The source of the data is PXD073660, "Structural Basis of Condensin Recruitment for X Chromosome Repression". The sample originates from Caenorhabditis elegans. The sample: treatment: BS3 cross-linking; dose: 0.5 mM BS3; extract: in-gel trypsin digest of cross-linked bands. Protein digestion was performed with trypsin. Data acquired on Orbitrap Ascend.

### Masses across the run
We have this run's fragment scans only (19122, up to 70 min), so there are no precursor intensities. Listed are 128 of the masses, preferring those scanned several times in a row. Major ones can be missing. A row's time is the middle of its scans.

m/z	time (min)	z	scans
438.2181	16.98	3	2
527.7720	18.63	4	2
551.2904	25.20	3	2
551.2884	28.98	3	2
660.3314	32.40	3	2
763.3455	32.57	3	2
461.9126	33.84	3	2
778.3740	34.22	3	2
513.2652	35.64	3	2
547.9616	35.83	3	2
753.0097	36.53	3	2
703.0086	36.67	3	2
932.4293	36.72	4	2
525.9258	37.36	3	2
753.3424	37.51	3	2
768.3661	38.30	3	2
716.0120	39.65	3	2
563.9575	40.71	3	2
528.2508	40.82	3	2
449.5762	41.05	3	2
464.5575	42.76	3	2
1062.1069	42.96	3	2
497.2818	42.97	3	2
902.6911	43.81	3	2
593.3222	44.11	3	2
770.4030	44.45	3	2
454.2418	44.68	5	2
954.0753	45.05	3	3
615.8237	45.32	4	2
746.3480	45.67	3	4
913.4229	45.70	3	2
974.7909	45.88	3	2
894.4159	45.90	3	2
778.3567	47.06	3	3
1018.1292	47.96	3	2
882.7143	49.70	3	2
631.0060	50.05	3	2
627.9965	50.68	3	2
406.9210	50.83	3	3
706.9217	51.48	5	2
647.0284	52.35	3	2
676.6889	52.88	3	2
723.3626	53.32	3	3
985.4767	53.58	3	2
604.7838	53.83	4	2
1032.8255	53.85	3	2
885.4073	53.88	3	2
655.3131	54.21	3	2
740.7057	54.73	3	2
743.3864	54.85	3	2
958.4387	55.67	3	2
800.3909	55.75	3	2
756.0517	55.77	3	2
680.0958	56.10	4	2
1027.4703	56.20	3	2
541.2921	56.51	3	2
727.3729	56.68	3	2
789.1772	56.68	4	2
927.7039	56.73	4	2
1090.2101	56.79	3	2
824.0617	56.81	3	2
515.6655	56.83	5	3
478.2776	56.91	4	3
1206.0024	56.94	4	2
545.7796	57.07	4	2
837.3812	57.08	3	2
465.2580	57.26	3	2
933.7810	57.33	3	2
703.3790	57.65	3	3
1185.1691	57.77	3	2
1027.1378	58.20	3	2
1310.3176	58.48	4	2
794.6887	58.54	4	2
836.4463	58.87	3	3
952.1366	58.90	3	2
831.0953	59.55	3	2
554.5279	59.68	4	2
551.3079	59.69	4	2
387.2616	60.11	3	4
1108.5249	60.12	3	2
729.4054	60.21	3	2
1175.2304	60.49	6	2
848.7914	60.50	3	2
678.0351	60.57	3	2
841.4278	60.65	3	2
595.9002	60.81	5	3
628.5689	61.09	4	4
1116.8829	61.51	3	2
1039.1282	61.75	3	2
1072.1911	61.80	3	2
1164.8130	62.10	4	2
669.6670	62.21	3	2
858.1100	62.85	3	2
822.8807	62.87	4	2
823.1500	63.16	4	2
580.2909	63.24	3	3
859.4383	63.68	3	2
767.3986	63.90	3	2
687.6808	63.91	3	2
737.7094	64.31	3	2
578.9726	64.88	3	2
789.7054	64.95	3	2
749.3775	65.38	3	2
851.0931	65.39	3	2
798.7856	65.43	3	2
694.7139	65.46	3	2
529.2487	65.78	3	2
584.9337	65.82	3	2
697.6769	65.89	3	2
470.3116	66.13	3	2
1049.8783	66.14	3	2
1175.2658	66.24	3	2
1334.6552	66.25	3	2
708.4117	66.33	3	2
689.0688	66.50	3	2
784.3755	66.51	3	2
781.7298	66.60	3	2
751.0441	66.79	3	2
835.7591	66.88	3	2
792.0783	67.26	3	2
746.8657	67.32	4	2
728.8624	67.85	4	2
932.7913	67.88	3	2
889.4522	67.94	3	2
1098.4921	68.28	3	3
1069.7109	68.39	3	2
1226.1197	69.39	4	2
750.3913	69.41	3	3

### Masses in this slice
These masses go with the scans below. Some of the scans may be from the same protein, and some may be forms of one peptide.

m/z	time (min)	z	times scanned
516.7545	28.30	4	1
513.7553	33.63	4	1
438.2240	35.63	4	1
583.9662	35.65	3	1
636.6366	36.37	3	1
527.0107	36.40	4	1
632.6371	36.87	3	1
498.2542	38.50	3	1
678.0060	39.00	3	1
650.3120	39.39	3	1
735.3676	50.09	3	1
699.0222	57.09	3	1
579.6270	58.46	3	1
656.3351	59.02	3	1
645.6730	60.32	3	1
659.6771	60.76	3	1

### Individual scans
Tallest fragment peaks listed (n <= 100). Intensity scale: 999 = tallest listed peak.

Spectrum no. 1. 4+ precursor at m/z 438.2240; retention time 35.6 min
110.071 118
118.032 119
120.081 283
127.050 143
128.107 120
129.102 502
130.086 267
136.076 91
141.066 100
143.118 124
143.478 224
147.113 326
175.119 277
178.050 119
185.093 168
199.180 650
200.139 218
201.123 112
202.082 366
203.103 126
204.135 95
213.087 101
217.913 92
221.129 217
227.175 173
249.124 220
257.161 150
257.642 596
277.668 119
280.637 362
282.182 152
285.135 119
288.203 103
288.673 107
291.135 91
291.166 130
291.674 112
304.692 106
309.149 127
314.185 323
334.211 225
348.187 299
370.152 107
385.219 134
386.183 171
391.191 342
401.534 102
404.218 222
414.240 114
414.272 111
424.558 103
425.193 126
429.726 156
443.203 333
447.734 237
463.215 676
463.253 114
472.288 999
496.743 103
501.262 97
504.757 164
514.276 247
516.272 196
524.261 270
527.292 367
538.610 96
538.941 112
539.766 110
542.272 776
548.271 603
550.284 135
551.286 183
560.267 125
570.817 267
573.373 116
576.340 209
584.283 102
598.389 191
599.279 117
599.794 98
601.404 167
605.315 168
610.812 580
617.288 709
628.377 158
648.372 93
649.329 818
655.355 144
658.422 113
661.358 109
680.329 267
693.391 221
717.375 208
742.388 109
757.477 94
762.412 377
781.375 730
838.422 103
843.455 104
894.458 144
First choice: TFHGVISNITEM(ox)KEK (90%)
Source protein: Zinc finger protein sdc-3 (sdc-3, P34706)
Interpreted peaks: 147.113 (y1); 551.286 (y4); 680.329 (y5); 781.375 (y6); 391.191 (y6²⁺); 894.458 (y7); 447.734 (y7²⁺); 504.757 (y8²⁺); 548.271 (y9²⁺); 501.262 (y13³⁺); 550.284 (y14³⁺); 249.124 (b2); 386.183 (b3); 443.203 (b4); 542.272 (b5); 655.355 (b6); 742.388 (b7); 129.102 (y1-H2O); 130.086 (y1-NH3); 717.375 (y6-CH4SO); 516.272 (y9-CH4SO²⁺); 425.193 (b4-H2O); 524.261 (b5-H2O); 838.422 (b8-H2O); 221.129 (a2); 514.276 (a5); 110.071 (imm. H); 120.081 (imm. F)

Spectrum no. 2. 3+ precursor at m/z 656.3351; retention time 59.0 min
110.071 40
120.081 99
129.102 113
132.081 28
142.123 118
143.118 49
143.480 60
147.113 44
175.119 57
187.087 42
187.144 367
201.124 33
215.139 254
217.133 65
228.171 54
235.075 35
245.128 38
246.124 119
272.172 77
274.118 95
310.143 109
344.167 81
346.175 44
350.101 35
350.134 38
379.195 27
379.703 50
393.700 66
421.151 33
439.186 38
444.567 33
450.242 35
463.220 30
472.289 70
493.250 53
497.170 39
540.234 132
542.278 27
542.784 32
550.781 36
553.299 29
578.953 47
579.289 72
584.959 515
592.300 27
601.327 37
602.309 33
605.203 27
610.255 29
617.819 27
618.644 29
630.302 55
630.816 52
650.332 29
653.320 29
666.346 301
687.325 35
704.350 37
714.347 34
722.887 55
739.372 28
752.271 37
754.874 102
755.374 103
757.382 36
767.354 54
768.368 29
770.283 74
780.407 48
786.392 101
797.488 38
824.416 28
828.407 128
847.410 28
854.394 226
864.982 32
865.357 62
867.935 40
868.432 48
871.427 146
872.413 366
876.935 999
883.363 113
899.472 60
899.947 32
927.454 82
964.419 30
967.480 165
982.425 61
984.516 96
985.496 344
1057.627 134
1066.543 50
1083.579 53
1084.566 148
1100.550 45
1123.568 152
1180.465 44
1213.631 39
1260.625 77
First choice: ITPFTFHGVISNITEM(diox)K (90%)
Source protein: Zinc finger protein sdc-3 (sdc-3, P34706)
Interpreted peaks: 147.113 (y1); 310.143 (y2); 439.186 (y3); 540.234 (y4); 653.320 (y5); 767.354 (y6); 854.394 (y7); 967.480 (y8); 1066.543 (y9); 1123.568 (y10); 1260.625 (y11); 630.816 (y11²⁺); 704.350 (y12²⁺); 754.874 (y13²⁺); 828.407 (y14²⁺); 876.935 (y15²⁺); 584.959 (y15³⁺); 927.454 (y16²⁺); 618.644 (y16³⁺); 215.139 (b2); 129.102 (y1-H2O); 867.935 (y15-H2O²⁺); 187.144 (a2); 650.332 (prec-H2O³⁺); 346.175 (internal TPF); 630.302 (internal PFTFH); 687.325 (internal PFTFHG); 110.071 (imm. H); 120.081 (imm. F); 755.374 (y13²⁺ isotope); 868.432 (y15-H2O²⁺ isotope)

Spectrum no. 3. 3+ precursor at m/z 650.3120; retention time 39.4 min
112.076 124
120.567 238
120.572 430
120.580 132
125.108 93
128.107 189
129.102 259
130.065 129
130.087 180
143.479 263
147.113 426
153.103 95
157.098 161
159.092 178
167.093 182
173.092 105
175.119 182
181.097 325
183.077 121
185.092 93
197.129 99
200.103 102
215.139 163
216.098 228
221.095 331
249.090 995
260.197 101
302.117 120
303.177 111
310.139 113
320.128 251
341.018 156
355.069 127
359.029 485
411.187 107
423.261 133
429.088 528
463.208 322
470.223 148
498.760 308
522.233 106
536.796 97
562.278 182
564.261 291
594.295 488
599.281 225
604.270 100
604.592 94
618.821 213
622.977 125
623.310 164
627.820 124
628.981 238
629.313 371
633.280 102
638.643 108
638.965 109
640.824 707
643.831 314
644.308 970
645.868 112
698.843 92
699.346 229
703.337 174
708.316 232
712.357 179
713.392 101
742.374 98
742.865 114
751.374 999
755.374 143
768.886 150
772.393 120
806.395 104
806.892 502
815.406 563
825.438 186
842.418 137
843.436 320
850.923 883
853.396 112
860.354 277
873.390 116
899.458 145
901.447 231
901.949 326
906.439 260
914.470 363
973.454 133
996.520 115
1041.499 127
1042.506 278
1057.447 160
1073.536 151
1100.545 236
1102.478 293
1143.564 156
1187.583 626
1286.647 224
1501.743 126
First choice: M(ox)TAQSQVSWAH(cam)PEYIK (55%) or M(ox)TAQSQVSWAHPE(cam)YIK (20%)
Positional isomers that this scan does not fully resolve.
Source protein: Zinc finger protein sdc-3 (sdc-3, P34706), if the peptide is right
Interpreted peaks, taking the likeliest candidate: 147.113 (y1); 260.197 (y2); 423.261 (y3); 843.436 (y6); 914.470 (y7); 1100.545 (y8); 1187.583 (y9); 594.295 (y9²⁺); 1286.647 (y10); 643.831 (y10²⁺); 1501.743 (y12); 751.374 (y12²⁺); 815.406 (y13²⁺); 850.923 (y14²⁺); 901.447 (y15²⁺); 249.090 (b2); 320.128 (b3); 129.102 (y1-H2O); 130.087 (y1-NH3); 699.346 (y11-NH3²⁺); 742.374 (y12-H2O²⁺); 742.865 (y12-NH3²⁺); 806.395 (y13-H2O²⁺); 806.892 (y13-NH3²⁺); 842.418 (y14-NH3²⁺); 185.092 (b2-CH4SO); 302.117 (b3-H2O); 599.281 (b6-CH4SO); 221.095 (a2); 628.981 (prec-CH4SO³⁺); 644.308 (prec-H2O³⁺); 173.092 (internal TA); 200.103 (internal AQ); 216.098 (internal QS); 159.092 (imm. W); 629.313 (prec-CH4SO³⁺ isotope); 901.949 (y15²⁺ isotope)

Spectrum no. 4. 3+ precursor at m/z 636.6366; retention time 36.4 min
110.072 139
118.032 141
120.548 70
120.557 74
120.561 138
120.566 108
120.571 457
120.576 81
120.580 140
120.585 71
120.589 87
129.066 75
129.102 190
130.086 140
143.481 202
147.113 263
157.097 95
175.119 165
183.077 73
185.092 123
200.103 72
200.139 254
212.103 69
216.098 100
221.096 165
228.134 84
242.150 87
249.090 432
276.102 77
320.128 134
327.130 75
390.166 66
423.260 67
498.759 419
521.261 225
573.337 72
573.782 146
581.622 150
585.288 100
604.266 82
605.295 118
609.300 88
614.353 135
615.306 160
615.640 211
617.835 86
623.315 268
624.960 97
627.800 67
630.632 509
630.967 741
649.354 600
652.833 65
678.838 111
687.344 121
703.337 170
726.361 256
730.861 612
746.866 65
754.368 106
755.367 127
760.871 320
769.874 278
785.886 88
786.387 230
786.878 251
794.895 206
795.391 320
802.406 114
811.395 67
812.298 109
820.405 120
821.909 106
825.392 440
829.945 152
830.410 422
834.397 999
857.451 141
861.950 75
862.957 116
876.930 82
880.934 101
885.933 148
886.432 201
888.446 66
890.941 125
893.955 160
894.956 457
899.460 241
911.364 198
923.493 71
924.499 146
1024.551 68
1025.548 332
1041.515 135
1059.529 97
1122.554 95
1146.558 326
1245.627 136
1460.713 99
First choice: M(ox)TAQSQVSW(ox)AHPEYIK (70%)
Source protein: Zinc finger protein sdc-3 (sdc-3, P34706), if the peptide is right
Interpreted peaks: 147.113 (y1); 423.260 (y3); 649.354 (y5); 857.451 (y7); 1059.529 (y8); 1146.558 (y9); 573.782 (y9²⁺); 1245.627 (y10); 623.315 (y10²⁺); 687.344 (y11²⁺); 1460.713 (y12); 730.861 (y12²⁺); 794.895 (y13²⁺); 830.410 (y14²⁺); 880.934 (y15²⁺); 249.090 (b2); 320.128 (b3); 129.102 (y1-H2O); 130.086 (y1-NH3); 1041.515 (y8-H2O); 521.261 (y8-H2O²⁺); 678.838 (y11-NH3²⁺); 785.886 (y13-H2O²⁺); 185.092 (b2-CH4SO); 221.096 (a2); 615.306 (prec-CH4SO³⁺); 630.632 (prec-H2O³⁺); 630.967 (prec-NH3³⁺); 390.166 (internal PEY); 110.072 (imm. H); 615.640 (prec-CH4SO³⁺ isotope); 795.391 (y13²⁺ isotope)

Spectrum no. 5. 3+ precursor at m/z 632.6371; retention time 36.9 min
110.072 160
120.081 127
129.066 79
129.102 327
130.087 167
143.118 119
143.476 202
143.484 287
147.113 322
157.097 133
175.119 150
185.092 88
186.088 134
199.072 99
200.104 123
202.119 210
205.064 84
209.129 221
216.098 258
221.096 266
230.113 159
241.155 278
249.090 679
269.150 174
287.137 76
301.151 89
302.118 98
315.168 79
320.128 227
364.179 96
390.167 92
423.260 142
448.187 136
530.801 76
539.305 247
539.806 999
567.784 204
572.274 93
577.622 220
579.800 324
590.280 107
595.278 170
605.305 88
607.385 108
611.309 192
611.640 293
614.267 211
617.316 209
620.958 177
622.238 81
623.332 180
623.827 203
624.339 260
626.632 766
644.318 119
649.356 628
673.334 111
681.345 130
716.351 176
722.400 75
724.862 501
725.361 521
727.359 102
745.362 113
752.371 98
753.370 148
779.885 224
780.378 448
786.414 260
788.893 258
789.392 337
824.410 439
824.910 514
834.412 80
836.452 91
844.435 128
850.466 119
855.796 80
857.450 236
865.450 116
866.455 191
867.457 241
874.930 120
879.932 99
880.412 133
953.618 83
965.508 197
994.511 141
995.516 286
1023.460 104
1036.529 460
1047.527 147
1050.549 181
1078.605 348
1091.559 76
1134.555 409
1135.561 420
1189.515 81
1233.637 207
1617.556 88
First choice: M(ox)TAQSQVSW(kyn)AHPEYIK (90%)
Source protein: Zinc finger protein sdc-3 (sdc-3, P34706)
Interpreted peaks: 147.113 (y1); 423.260 (y3); 649.356 (y5); 786.414 (y6); 857.450 (y7); 1047.527 (y8); 1134.555 (y9); 567.784 (y9²⁺); 1233.637 (y10); 617.316 (y10²⁺); 681.345 (y11²⁺); 724.862 (y12²⁺); 788.893 (y13²⁺); 824.410 (y14²⁺); 874.930 (y15²⁺); 249.090 (b2); 320.128 (b3); 448.187 (b4); 129.102 (y1-H2O); 130.087 (y1-NH3); 716.351 (y12-NH3²⁺); 779.885 (y13-H2O²⁺); 780.378 (y13-NH3²⁺); 185.092 (b2-CH4SO); 302.118 (b3-H2O); 221.096 (a2); 626.632 (prec-H2O³⁺); 287.137 (internal AQS); 301.151 (internal TAQ); 315.168 (internal SQV); 390.167 (internal PEY); 110.072 (imm. H); 725.361 (y12²⁺ isotope); 789.392 (y13²⁺ isotope); 824.910 (y14²⁺ isotope); 1135.561 (y9 isotope)

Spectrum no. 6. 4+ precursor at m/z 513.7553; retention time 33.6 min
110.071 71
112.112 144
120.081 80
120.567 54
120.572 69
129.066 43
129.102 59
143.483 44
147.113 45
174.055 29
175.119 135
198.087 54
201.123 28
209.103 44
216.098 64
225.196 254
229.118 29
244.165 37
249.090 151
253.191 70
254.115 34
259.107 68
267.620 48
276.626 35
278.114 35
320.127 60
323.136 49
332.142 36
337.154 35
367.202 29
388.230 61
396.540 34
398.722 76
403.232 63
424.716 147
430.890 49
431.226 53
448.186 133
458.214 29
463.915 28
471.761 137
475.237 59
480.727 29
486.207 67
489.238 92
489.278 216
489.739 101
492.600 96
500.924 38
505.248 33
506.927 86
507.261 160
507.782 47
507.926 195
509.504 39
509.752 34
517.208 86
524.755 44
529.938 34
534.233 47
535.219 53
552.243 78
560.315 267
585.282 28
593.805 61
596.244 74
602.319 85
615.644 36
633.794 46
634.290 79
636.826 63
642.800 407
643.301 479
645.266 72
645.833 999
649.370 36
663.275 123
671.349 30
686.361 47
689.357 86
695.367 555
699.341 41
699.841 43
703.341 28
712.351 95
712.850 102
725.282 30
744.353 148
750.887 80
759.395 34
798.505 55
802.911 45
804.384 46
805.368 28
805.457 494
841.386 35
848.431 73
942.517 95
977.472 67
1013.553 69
Compared with scan 5, the neutral mass is about 156.10 Da heavier. Recurring here: scan 5's b2, b3 and b4. Moved by the same mass, divided by the ion's charge: scan 5's y5 to 805.457 (y6 here), y6 to 942.517 (y7 here), y7 to 1013.553 (y8 here), y9²⁺ to 645.833 (y10²⁺ here), y10²⁺ to 695.367 (y11²⁺ here).
First choice: M(ox)TAQSQVSW(kyn)AHPEYIKR (90%)
Source protein: Zinc finger protein sdc-3 (sdc-3, P34706)
Interpreted peaks: 175.119 (y1); 805.457 (y6); 403.232 (y6²⁺); 942.517 (y7); 471.761 (y7²⁺); 1013.553 (y8); 602.319 (y9²⁺); 645.833 (y10²⁺); 430.890 (y10³⁺); 695.367 (y11²⁺); 463.915 (y11³⁺); 759.395 (y12²⁺); 802.911 (y13²⁺); 249.090 (b2); 320.127 (b3); 448.186 (b4); 535.219 (b5); 663.275 (b6); 593.805 (y9-NH3²⁺); 636.826 (y10-H2O²⁺); 686.361 (y11-H2O²⁺); 750.887 (y12-NH3²⁺); 517.208 (b5-H2O); 645.266 (b6-H2O); 198.087 (internal QS-H2O); 209.103 (internal AH); 216.098 (internal QS); 278.114 (internal SW(kyn)); 486.207 (internal SW(kyn)AH); 110.071 (imm. H); 431.226 (y10³⁺ isotope)

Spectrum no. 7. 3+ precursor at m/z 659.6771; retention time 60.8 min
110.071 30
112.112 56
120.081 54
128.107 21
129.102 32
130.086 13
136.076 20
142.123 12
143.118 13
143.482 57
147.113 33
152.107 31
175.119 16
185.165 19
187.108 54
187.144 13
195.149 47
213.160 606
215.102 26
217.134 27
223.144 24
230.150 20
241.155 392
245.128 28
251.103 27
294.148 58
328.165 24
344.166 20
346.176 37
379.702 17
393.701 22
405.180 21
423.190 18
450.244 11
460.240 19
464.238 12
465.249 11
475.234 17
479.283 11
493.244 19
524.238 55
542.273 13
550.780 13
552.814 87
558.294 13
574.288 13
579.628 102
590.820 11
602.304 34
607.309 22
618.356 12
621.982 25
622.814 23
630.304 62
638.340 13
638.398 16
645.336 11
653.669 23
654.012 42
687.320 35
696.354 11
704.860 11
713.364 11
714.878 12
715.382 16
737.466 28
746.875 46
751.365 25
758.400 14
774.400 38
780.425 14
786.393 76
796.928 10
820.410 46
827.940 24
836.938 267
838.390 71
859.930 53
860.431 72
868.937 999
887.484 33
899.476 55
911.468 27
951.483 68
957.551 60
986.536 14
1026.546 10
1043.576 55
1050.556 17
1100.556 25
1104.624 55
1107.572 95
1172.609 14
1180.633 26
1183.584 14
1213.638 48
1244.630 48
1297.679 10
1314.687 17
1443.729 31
First choice: (+26)-ITPFTFHGVISNITEM(ox)K (85%)
Source protein: Zinc finger protein sdc-3 (sdc-3, P34706)
Interpreted peaks: 147.113 (y1); 294.148 (y2); 423.190 (y3); 524.238 (y4); 751.365 (y6); 838.390 (y7); 951.483 (y8); 1050.556 (y9); 1107.572 (y10); 1244.630 (y11); 622.814 (y11²⁺); 696.354 (y12²⁺); 746.875 (y13²⁺); 820.410 (y14²⁺); 868.937 (y15²⁺); 579.628 (y15³⁺); 241.155 (b2); 464.238 (b8²⁺); 1026.546 (b9); 129.102 (y1-H2O); 130.086 (y1-NH3); 230.150 (y2-CH4SO); 405.180 (y3-H2O); 460.240 (y4-CH4SO); 774.400 (y7-CH4SO); 887.484 (y8-CH4SO); 1043.576 (y10-CH4SO); 1180.633 (y11-CH4SO); 590.820 (y11-CH4SO²⁺); 714.878 (y13-CH4SO²⁺); 836.938 (y15-CH4SO²⁺); 859.930 (y15-H2O²⁺); 860.431 (y15-NH3²⁺); 223.144 (b2-H2O); 715.382 (b6-H2O); 112.112 (a1); 213.160 (a2); 638.340 (prec-CH4SO³⁺); 653.669 (prec-H2O³⁺); 217.134 (internal PF-CO); 245.128 (internal PF); 328.165 (internal TPF-H2O); 346.176 (internal TPF); 493.244 (internal PFTF); 630.304 (internal PFTFH); 687.320 (internal PFTFHG); 110.071 (imm. H); 120.081 (imm. F)

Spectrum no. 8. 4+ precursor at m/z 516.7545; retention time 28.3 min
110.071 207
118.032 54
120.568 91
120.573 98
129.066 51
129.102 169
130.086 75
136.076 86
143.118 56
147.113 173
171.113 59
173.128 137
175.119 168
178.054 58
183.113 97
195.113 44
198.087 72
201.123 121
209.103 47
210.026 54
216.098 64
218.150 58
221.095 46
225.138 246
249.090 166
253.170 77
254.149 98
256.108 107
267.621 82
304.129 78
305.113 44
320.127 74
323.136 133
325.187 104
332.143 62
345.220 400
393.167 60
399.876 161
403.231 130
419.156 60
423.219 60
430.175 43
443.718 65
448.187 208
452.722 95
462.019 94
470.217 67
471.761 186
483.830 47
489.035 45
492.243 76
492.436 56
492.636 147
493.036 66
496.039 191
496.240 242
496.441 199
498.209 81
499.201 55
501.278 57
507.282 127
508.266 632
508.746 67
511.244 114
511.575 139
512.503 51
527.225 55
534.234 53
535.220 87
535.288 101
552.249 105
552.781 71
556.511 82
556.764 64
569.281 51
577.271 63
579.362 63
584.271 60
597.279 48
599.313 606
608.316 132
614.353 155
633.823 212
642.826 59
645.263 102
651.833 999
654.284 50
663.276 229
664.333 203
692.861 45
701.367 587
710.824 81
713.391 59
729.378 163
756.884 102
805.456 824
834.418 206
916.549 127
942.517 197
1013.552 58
Compared with scan 6, the neutral mass is about 12.00 Da heavier. The peaks in common include that scan's b5, b6, y1, y6, y6²⁺, y7, y7²⁺ and y8. Moved by the same mass, divided by the ion's charge: that scan's y9²⁺ to 608.316, y10²⁺ to 651.833, y11²⁺ to 701.367.
First choice: M(ox)TAQSQVSW(ox)AHPEYIKR (90%)
Source protein: Zinc finger protein sdc-3 (sdc-3, P34706)
Interpreted peaks: 175.119 (y1); 579.362 (y4); 805.456 (y6); 403.231 (y6²⁺); 942.517 (y7); 471.761 (y7²⁺); 1013.552 (y8); 507.282 (y8²⁺); 608.316 (y9²⁺); 651.833 (y10²⁺); 701.367 (y11²⁺); 249.090 (b2); 320.127 (b3); 448.187 (b4); 535.220 (b5); 663.276 (b6); 599.313 (y9-H2O²⁺); 642.826 (y10-H2O²⁺); 692.861 (y11-NH3²⁺); 756.884 (y12-NH3²⁺); 430.175 (b4-H2O); 645.263 (b6-H2O); 221.095 (a2); 512.503 (prec-NH3⁴⁺); 198.087 (internal QS-H2O); 209.103 (internal AH); 216.098 (internal QS); 498.209 (internal SW(ox)AH); 527.225 (internal HPEY); 110.071 (imm. H); 136.076 (imm. Y)

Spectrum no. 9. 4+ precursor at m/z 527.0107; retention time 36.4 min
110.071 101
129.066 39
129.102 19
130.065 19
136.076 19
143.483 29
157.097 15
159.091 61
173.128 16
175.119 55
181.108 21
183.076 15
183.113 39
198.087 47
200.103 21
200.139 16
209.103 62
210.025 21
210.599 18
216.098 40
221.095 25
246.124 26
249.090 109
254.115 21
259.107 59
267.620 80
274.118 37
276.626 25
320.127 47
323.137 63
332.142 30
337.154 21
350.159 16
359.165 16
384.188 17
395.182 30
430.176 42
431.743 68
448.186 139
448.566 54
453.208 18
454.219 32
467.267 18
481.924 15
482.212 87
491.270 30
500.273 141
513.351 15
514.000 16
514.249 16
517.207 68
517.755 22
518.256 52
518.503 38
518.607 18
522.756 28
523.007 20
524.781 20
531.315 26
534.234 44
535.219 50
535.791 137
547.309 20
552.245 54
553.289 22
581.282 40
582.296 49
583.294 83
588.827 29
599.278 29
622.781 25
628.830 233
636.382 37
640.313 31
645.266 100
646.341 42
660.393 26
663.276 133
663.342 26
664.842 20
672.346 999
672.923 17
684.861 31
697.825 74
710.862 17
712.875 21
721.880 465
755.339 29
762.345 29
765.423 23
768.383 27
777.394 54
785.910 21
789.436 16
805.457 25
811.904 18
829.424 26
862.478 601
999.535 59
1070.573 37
Compared with scan 8, the neutral mass is about 41.02 Da heavier. The peaks in common include scan 8's b2, b3, b4, b5, b6 and y1. Shifted by that mass, divided by the ion's charge: scan 8's y9²⁺ to 628.830, y10²⁺ to 672.346, y11²⁺ to 721.880.
First choice: M(ox)TAQSQVSWAHPEYIK(cam)R (70%)
Source protein: Zinc finger protein sdc-3 (sdc-3, P34706), if the peptide is right
Interpreted peaks: 175.119 (y1); 636.382 (y4); 765.423 (y5); 862.478 (y6); 431.743 (y6²⁺); 999.535 (y7); 500.273 (y7²⁺); 1070.573 (y8); 535.791 (y8²⁺); 628.830 (y9²⁺); 672.346 (y10²⁺); 448.566 (y10³⁺); 721.880 (y11²⁺); 785.910 (y12²⁺); 829.424 (y13²⁺); 553.289 (y13³⁺); 249.090 (b2); 320.127 (b3); 448.186 (b4); 535.219 (b5); 663.276 (b6); 762.345 (b7); 491.270 (y7-H2O²⁺); 663.342 (y10-H2O²⁺); 712.875 (y11-H2O²⁺); 777.394 (y12-NH3²⁺); 384.188 (b4-CH4SO); 430.176 (b4-H2O); 517.207 (b5-H2O); 599.278 (b6-CH4SO); 645.266 (b6-H2O); 221.095 (a2); 522.756 (prec-NH3⁴⁺); 181.108 (internal AH-CO); 198.087 (internal QS-H2O); 200.103 (internal AQ); 209.103 (internal AH); 216.098 (internal QS); 246.124 (internal SW-CO); 274.118 (internal SW); 395.182 (internal WAH); 482.212 (internal SWAH); 110.071 (imm. H); 136.076 (imm. Y); 159.091 (imm. W); 523.007 (prec-NH3⁴⁺ isotope)

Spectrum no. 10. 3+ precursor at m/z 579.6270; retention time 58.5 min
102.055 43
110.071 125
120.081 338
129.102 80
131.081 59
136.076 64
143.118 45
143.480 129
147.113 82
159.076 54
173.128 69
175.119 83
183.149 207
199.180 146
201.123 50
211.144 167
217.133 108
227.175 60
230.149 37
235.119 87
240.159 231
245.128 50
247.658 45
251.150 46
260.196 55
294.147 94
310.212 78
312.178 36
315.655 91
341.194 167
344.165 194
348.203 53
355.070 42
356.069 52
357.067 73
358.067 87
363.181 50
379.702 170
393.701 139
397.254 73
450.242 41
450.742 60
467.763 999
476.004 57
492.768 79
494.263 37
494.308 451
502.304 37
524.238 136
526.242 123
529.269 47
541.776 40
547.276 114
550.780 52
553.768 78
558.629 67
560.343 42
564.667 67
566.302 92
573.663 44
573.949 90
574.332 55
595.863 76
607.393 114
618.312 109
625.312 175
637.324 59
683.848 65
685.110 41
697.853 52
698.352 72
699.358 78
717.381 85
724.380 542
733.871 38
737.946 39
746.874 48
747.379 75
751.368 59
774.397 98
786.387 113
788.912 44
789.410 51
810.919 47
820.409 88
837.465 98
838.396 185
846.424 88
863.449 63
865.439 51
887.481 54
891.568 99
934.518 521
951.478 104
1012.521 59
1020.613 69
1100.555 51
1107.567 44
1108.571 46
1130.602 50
Compared with scan 7, the neutral mass is about 240.15 Da lighter. The peaks in common include that scan's y2, y4, y6, y7, y8, y10, y13²⁺ and y14²⁺. Shifted by that mass, divided by the ion's charge: that scan's b8²⁺ to 344.165 (b6²⁺ here), b9 to 786.387 (b7 here).
First choice: PFTFHGVISNITEM(ox)K (99%)
Source protein: Zinc finger protein sdc-3 (sdc-3, P34706)
Interpreted peaks: 147.113 (y1); 294.147 (y2); 524.238 (y4); 637.324 (y5); 751.368 (y6); 838.396 (y7); 951.478 (y8); 1107.567 (y10); 746.874 (y13²⁺); 820.409 (y14²⁺); 547.276 (y14³⁺); 245.128 (b2); 315.655 (b5²⁺); 344.165 (b6²⁺); 786.387 (b7); 393.701 (b7²⁺); 450.242 (b8²⁺); 1100.555 (b10); 550.780 (b10²⁺); 129.102 (y1-H2O); 230.149 (y2-CH4SO); 774.397 (y7-CH4SO); 887.481 (y8-CH4SO); 541.776 (b10-H2O²⁺); 217.133 (a2); 573.949 (prec-NH3³⁺); 102.055 (imm. E); 110.071 (imm. H); 120.081 (imm. F); 747.379 (y13²⁺ isotope); 1108.571 (y10 isotope)

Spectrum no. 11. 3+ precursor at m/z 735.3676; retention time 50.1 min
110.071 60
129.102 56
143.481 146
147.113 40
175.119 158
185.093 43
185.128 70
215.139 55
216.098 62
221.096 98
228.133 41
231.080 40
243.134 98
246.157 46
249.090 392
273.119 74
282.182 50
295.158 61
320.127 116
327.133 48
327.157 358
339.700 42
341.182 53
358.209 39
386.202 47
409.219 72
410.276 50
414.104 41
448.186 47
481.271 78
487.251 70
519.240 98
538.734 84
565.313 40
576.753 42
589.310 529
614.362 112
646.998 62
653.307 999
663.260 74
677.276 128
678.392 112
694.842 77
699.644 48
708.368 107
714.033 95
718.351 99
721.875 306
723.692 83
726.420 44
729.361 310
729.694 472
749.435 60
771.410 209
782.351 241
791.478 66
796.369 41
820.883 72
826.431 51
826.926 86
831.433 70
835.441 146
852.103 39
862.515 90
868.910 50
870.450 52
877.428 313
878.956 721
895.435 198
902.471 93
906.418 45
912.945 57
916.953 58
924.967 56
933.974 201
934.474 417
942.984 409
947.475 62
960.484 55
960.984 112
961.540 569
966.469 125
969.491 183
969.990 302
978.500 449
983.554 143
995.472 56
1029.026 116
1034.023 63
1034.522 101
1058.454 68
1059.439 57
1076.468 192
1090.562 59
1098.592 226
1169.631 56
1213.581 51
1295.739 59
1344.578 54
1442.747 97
Against scan 8, the neutral mass is about 140.09 Da heavier. Shared peaks include scan 8's b2, b3, b4, b6 and y1. Shifted by that mass, divided by the ion's charge: scan 8's y10²⁺ to 721.875 (y11²⁺ here), y11²⁺ to 771.410 (y12²⁺ here).
First choice: M(ox)TAQSQVSWAHPEYIKRR (90%)
Source protein: Zinc finger protein sdc-3 (sdc-3, P34706)
Interpreted peaks: 175.119 (y1); 961.540 (y7); 481.271 (y7²⁺); 1098.592 (y8); 1169.631 (y9); 1442.747 (y11); 721.875 (y11²⁺); 771.410 (y12²⁺); 835.441 (y13²⁺); 878.956 (y14²⁺); 942.984 (y15²⁺); 978.500 (y16²⁺); 1029.026 (y17²⁺); 249.090 (b2); 320.127 (b3); 448.186 (b4); 663.260 (b6); 826.431 (y13-H2O²⁺); 826.926 (y13-NH3²⁺); 870.450 (y14-NH3²⁺); 933.974 (y15-H2O²⁺); 934.474 (y15-NH3²⁺); 969.491 (y16-H2O²⁺); 969.990 (y16-NH3²⁺); 231.080 (b2-H2O); 221.096 (a2); 714.033 (prec-CH4SO³⁺); 729.361 (prec-H2O³⁺); 729.694 (prec-NH3³⁺); 228.133 (internal QV); 110.071 (imm. H)

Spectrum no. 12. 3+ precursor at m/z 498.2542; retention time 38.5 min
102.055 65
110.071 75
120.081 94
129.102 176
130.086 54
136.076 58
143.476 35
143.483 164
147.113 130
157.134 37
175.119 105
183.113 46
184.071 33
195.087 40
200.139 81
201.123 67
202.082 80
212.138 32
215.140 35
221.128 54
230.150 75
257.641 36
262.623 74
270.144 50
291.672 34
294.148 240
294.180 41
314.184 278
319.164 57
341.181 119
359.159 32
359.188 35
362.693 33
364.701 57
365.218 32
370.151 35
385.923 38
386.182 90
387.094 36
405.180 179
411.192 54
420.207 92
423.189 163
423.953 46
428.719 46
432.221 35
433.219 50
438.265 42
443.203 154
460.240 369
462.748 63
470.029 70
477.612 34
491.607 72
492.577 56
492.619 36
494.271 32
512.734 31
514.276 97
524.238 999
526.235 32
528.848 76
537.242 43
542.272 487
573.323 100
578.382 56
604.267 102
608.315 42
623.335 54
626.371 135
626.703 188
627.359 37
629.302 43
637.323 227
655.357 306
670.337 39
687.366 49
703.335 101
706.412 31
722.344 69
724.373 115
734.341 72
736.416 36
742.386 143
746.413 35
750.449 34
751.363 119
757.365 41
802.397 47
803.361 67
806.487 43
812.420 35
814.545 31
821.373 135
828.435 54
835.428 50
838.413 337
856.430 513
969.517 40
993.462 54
Relative to scan 10, this peptide measures about 244.12 Da lighter. The peaks in common include scan 10's y1, y2, y4, y5 and y6. Shifted by that mass, divided by the ion's charge: that scan's b7 to 542.272 (b5 here), b10 to 856.430 (b8 here), b10²⁺ to 428.719 (b8²⁺ here).
First choice: TFHGVISNITEM(ox)K (99%)
Source protein: Zinc finger protein sdc-3 (sdc-3, P34706)
Interpreted peaks: 147.113 (y1); 294.148 (y2); 423.189 (y3); 524.238 (y4); 262.623 (y4²⁺); 637.323 (y5); 319.164 (y5²⁺); 751.363 (y6); 386.182 (b3); 443.203 (b4); 542.272 (b5); 655.357 (b6); 742.386 (b7); 856.430 (b8); 428.719 (b8²⁺); 969.517 (b9); 129.102 (y1-H2O); 130.086 (y1-NH3); 230.150 (y2-CH4SO); 405.180 (y3-H2O); 460.240 (y4-CH4SO); 573.323 (y5-CH4SO); 687.366 (y6-CH4SO); 734.341 (y6-NH3); 821.373 (y7-NH3); 411.192 (y7-NH3²⁺); 724.373 (b7-H2O); 362.693 (b7-H2O²⁺); 420.207 (b8-NH3²⁺); 221.128 (a2); 514.276 (a5); 627.359 (a6); 828.435 (a8); 492.577 (prec-NH3³⁺); 183.113 (internal IS-H2O); 184.071 (internal SN-H2O); 195.087 (internal HG); 201.123 (internal IS); 202.082 (internal SN); 215.140 (internal IT); 102.055 (imm. E); 110.071 (imm. H); 120.081 (imm. F)

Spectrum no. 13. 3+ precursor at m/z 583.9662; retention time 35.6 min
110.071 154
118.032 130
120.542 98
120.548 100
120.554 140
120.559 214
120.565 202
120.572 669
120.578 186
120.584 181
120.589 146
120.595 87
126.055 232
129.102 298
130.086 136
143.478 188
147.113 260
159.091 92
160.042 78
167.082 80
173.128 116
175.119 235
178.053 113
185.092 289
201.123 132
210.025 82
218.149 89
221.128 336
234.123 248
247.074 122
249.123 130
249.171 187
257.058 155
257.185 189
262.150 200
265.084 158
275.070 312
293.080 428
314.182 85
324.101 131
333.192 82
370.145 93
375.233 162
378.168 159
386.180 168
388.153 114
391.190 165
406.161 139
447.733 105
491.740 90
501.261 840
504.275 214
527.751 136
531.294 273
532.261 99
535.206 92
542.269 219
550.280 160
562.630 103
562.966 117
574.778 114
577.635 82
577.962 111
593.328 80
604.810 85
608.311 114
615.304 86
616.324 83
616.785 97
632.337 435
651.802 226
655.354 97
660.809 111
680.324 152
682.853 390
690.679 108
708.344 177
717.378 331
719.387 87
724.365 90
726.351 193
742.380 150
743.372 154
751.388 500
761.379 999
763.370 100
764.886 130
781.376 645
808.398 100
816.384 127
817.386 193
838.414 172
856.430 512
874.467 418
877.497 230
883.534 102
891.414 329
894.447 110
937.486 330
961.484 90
The same neutral mass as scan 1, in a different charge state and at about the same time. Recurring here: that scan's y1, y5, y6, y6²⁺, y7, y7²⁺, y13³⁺ and y14³⁺.
First choice: TFHGVISNITEM(ox)KEK (99%)
Source protein: Zinc finger protein sdc-3 (sdc-3, P34706)
Interpreted peaks: 147.113 (y1); 680.324 (y5); 781.376 (y6); 391.190 (y6²⁺); 894.447 (y7); 447.733 (y7²⁺); 604.810 (y10²⁺); 682.853 (y12²⁺); 751.388 (y13²⁺); 501.261 (y13³⁺); 550.280 (y14³⁺); 249.123 (b2); 386.180 (b3); 542.269 (b5); 655.354 (b6); 742.380 (b7); 856.430 (b8); 129.102 (y1-H2O); 130.086 (y1-NH3); 616.324 (y5-CH4SO); 717.378 (y6-CH4SO); 763.370 (y6-H2O); 719.387 (y13-CH4SO²⁺); 724.365 (b7-H2O); 838.414 (b8-H2O); 221.128 (a2); 562.630 (prec-CH4SO³⁺); 577.962 (prec-H2O³⁺); 110.071 (imm. H); 562.966 (prec-CH4SO³⁺ isotope)

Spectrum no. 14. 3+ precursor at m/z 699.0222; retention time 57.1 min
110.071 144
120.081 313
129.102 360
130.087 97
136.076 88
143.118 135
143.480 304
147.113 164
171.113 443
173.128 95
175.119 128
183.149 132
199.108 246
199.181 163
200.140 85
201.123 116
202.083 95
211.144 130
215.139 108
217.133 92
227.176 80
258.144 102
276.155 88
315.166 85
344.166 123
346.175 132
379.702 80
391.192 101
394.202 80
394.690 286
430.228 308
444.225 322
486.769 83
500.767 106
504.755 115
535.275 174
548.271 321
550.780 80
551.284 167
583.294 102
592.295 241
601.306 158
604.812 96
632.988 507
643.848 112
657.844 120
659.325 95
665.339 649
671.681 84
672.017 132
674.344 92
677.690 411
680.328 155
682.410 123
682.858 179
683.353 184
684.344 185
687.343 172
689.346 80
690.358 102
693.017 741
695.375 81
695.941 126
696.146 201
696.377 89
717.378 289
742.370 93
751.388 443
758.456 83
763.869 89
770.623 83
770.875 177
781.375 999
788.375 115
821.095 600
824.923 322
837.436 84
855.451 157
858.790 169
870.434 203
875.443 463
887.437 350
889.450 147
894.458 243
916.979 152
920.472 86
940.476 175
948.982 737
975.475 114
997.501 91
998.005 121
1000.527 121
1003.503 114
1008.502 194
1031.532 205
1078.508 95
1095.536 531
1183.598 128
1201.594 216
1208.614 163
Compared with scan 13, this peptide measures about 345.17 Da heavier. The peaks in common include scan 13's y1, y5, y6, y6²⁺, y7, y10²⁺, y12²⁺ and y13²⁺. Moved by the same mass, divided by the ion's charge: scan 13's b5 to 887.437 (b8 here), b6 to 1000.527 (b9 here), b8 to 1201.594 (b11 here), y14³⁺ to 665.339 (y17³⁺ here).
First choice: TPFTFHGVISNITEM(ox)KEK (99%)
Source protein: Zinc finger protein sdc-3 (sdc-3, P34706)
Interpreted peaks: 147.113 (y1); 276.155 (y2); 551.284 (y4); 680.328 (y5); 781.375 (y6); 391.192 (y6²⁺); 894.458 (y7); 1008.502 (y8); 504.755 (y8²⁺); 1095.536 (y9); 548.271 (y9²⁺); 1208.614 (y10); 604.812 (y10²⁺); 682.858 (y12²⁺); 751.388 (y13²⁺); 824.923 (y14²⁺); 875.443 (y15²⁺); 948.982 (y16²⁺); 632.988 (y16³⁺); 997.501 (y17²⁺); 665.339 (y17³⁺); 199.108 (b2); 346.175 (b3); 788.375 (b7); 394.690 (b7²⁺); 887.437 (b8); 444.225 (b8²⁺); 1000.527 (b9); 500.767 (b9²⁺); 1201.594 (b11); 601.306 (b11²⁺); 657.844 (b12²⁺); 129.102 (y1-H2O); 130.087 (y1-NH3); 258.144 (y2-H2O); 717.378 (y6-CH4SO); 1031.532 (y9-CH4SO); 1078.508 (y9-NH3); 674.344 (y12-NH3²⁺); 916.979 (y16-CH4SO²⁺); 940.476 (y16-NH3²⁺); 535.275 (b10-H2O²⁺); 1183.598 (b11-H2O); 592.295 (b11-H2O²⁺); 171.113 (a2); 677.690 (prec-CH4SO³⁺); 693.017 (prec-H2O³⁺); 173.128 (internal IS-CO); 201.123 (internal IS); 202.083 (internal SN); 215.139 (internal IT); 315.166 (internal ISN); 110.071 (imm. H); 120.081 (imm. F); 683.353 (y12²⁺ isotope); 998.005 (y17²⁺ isotope)

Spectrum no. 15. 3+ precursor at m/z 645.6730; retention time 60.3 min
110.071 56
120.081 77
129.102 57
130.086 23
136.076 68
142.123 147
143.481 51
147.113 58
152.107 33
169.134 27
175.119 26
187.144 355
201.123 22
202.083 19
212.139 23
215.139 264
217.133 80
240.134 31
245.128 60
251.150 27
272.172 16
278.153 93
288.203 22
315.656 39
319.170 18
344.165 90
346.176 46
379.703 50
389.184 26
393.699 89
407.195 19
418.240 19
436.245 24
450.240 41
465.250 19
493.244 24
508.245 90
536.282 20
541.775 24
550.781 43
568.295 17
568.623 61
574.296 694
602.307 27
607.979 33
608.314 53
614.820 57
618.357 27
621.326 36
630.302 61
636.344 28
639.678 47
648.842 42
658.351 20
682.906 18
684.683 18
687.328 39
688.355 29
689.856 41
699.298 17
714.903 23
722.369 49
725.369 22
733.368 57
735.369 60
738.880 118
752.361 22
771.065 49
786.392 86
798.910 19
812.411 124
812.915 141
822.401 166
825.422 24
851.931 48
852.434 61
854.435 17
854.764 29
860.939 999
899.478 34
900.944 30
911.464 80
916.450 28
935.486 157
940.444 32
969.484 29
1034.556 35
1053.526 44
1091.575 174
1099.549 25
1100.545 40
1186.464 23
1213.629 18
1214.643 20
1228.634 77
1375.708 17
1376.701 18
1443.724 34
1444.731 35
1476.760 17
Against scan 2, the neutral mass is about 31.99 Da lighter. The peaks in common include scan 2's b2 and y1. Shifted by that mass: scan 2's y2 to 278.153, y3 to 407.195, y4 to 508.245, y5 to 621.326, y6 to 735.369.
First choice: ITPFTFHGVISNITEMK (99%)
Source protein: Zinc finger protein sdc-3 (sdc-3, P34706)
Interpreted peaks: 147.113 (y1); 278.153 (y2); 407.195 (y3); 508.245 (y4); 621.326 (y5); 735.369 (y6); 822.401 (y7); 935.486 (y8); 1034.556 (y9); 1091.575 (y10); 1228.634 (y11); 614.820 (y11²⁺); 1375.708 (y12); 688.355 (y12²⁺); 1476.760 (y13); 738.880 (y13²⁺); 812.411 (y14²⁺); 860.939 (y15²⁺); 574.296 (y15³⁺); 911.464 (y16²⁺); 607.979 (y16³⁺); 215.139 (b2); 129.102 (y1-H2O); 130.086 (y1-NH3); 389.184 (y3-H2O); 851.931 (y15-H2O²⁺); 852.434 (y15-NH3²⁺); 648.842 (b12-H2O²⁺); 187.144 (a2); 201.123 (internal IS); 202.083 (internal SN); 217.133 (internal PF-CO); 245.128 (internal PF); 346.176 (internal TPF); 493.244 (internal PFTF); 630.302 (internal PFTFH); 687.328 (internal PFTFHG); 110.071 (imm. H); 120.081 (imm. F); 608.314 (y16³⁺ isotope); 812.915 (y14²⁺ isotope); 1376.701 (y12 isotope)

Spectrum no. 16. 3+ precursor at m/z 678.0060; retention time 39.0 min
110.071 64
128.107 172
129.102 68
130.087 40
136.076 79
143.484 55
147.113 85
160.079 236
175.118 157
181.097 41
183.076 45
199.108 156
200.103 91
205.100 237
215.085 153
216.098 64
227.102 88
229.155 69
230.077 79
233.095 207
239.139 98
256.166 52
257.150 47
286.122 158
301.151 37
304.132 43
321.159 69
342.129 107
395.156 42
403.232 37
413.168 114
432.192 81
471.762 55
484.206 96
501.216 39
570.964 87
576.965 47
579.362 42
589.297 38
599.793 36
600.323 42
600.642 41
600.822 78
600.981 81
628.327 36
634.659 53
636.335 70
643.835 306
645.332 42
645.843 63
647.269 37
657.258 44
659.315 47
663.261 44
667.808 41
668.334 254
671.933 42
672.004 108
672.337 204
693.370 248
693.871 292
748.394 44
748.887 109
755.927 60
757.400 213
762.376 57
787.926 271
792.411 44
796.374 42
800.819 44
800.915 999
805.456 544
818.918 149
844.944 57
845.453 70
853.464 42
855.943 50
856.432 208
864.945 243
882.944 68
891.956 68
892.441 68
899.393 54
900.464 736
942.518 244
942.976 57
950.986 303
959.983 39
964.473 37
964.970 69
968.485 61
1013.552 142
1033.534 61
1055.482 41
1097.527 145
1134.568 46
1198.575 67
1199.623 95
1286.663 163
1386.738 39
Compared with scan 8, the neutral mass is about 31.99 Da lighter. Recurring here: scan 8's y1, y4, y6, y6²⁺, y7, y7²⁺ and y8.
First choice: MTAQSQVSWAHPEYIKR (99%)
Source protein: Zinc finger protein sdc-3 (sdc-3, P34706)
Interpreted peaks: 175.118 (y1); 579.362 (y4); 805.456 (y6); 403.232 (y6²⁺); 942.518 (y7); 471.762 (y7²⁺); 1013.552 (y8); 1199.623 (y9); 600.323 (y9²⁺); 1286.663 (y10); 643.835 (y10²⁺); 693.370 (y11²⁺); 757.400 (y12²⁺); 800.915 (y13²⁺); 864.945 (y14²⁺); 576.965 (y14³⁺); 900.464 (y15²⁺); 600.642 (y15³⁺); 950.986 (y16²⁺); 233.095 (b2); 304.132 (b3); 432.192 (b4); 748.394 (y12-H2O²⁺); 748.887 (y12-NH3²⁺); 855.943 (y14-H2O²⁺); 856.432 (y14-NH3²⁺); 891.956 (y15-NH3²⁺); 215.085 (b2-H2O); 286.122 (b3-H2O); 501.216 (b5-H2O); 205.100 (a2); 672.004 (prec-H2O³⁺); 672.337 (prec-NH3³⁺); 199.108 (internal PE-CO); 200.103 (internal AQ); 216.098 (internal QS); 227.102 (internal PE); 301.151 (internal TAQ); 110.071 (imm. H); 136.076 (imm. Y); 600.981 (y15³⁺ isotope); 693.871 (y11²⁺ isotope)

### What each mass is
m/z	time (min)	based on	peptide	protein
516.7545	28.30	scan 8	M(ox)TAQSQVSW(ox)AHPEYIKR	sdc-3
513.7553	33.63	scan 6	M(ox)TAQSQVSW(kyn)AHPEYIKR	sdc-3
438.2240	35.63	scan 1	TFHGVISNITEM(ox)KEK	sdc-3
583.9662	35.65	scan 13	TFHGVISNITEM(ox)KEK	sdc-3
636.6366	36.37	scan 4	M(ox)TAQSQVSW(ox)AHPEYIK (uncertain)	sdc-3, if the peptide is right
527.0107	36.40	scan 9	M(ox)TAQSQVSWAHPEYIK(cam)R (uncertain)	sdc-3, if the peptide is right
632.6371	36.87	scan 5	M(ox)TAQSQVSW(kyn)AHPEYIK	sdc-3
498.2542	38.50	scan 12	TFHGVISNITEM(ox)K	sdc-3
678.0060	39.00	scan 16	MTAQSQVSWAHPEYIKR	sdc-3
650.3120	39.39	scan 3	M(ox)TAQSQVSWAH(cam)PEYIK (uncertain)	sdc-3, if the peptide is right
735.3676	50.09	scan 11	M(ox)TAQSQVSWAHPEYIKRR	sdc-3
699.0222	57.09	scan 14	TPFTFHGVISNITEM(ox)KEK	sdc-3
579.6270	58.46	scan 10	PFTFHGVISNITEM(ox)K	sdc-3
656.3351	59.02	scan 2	ITPFTFHGVISNITEM(diox)K	sdc-3
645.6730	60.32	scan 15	ITPFTFHGVISNITEMK	sdc-3
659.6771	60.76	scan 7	(+26)-ITPFTFHGVISNITEM(ox)K	sdc-3

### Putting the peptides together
- Scans 1, 2, 5, 6, 7, 8, 10, 11, 12, 13, 14, 15 and 16: 8 peptides of Zinc finger protein sdc-3 (sdc-3, P34706). These scans cover residues 1910-1928 and 1964-1981 of its 2150 residues. Scans 3, 4 and 9 may belong here too.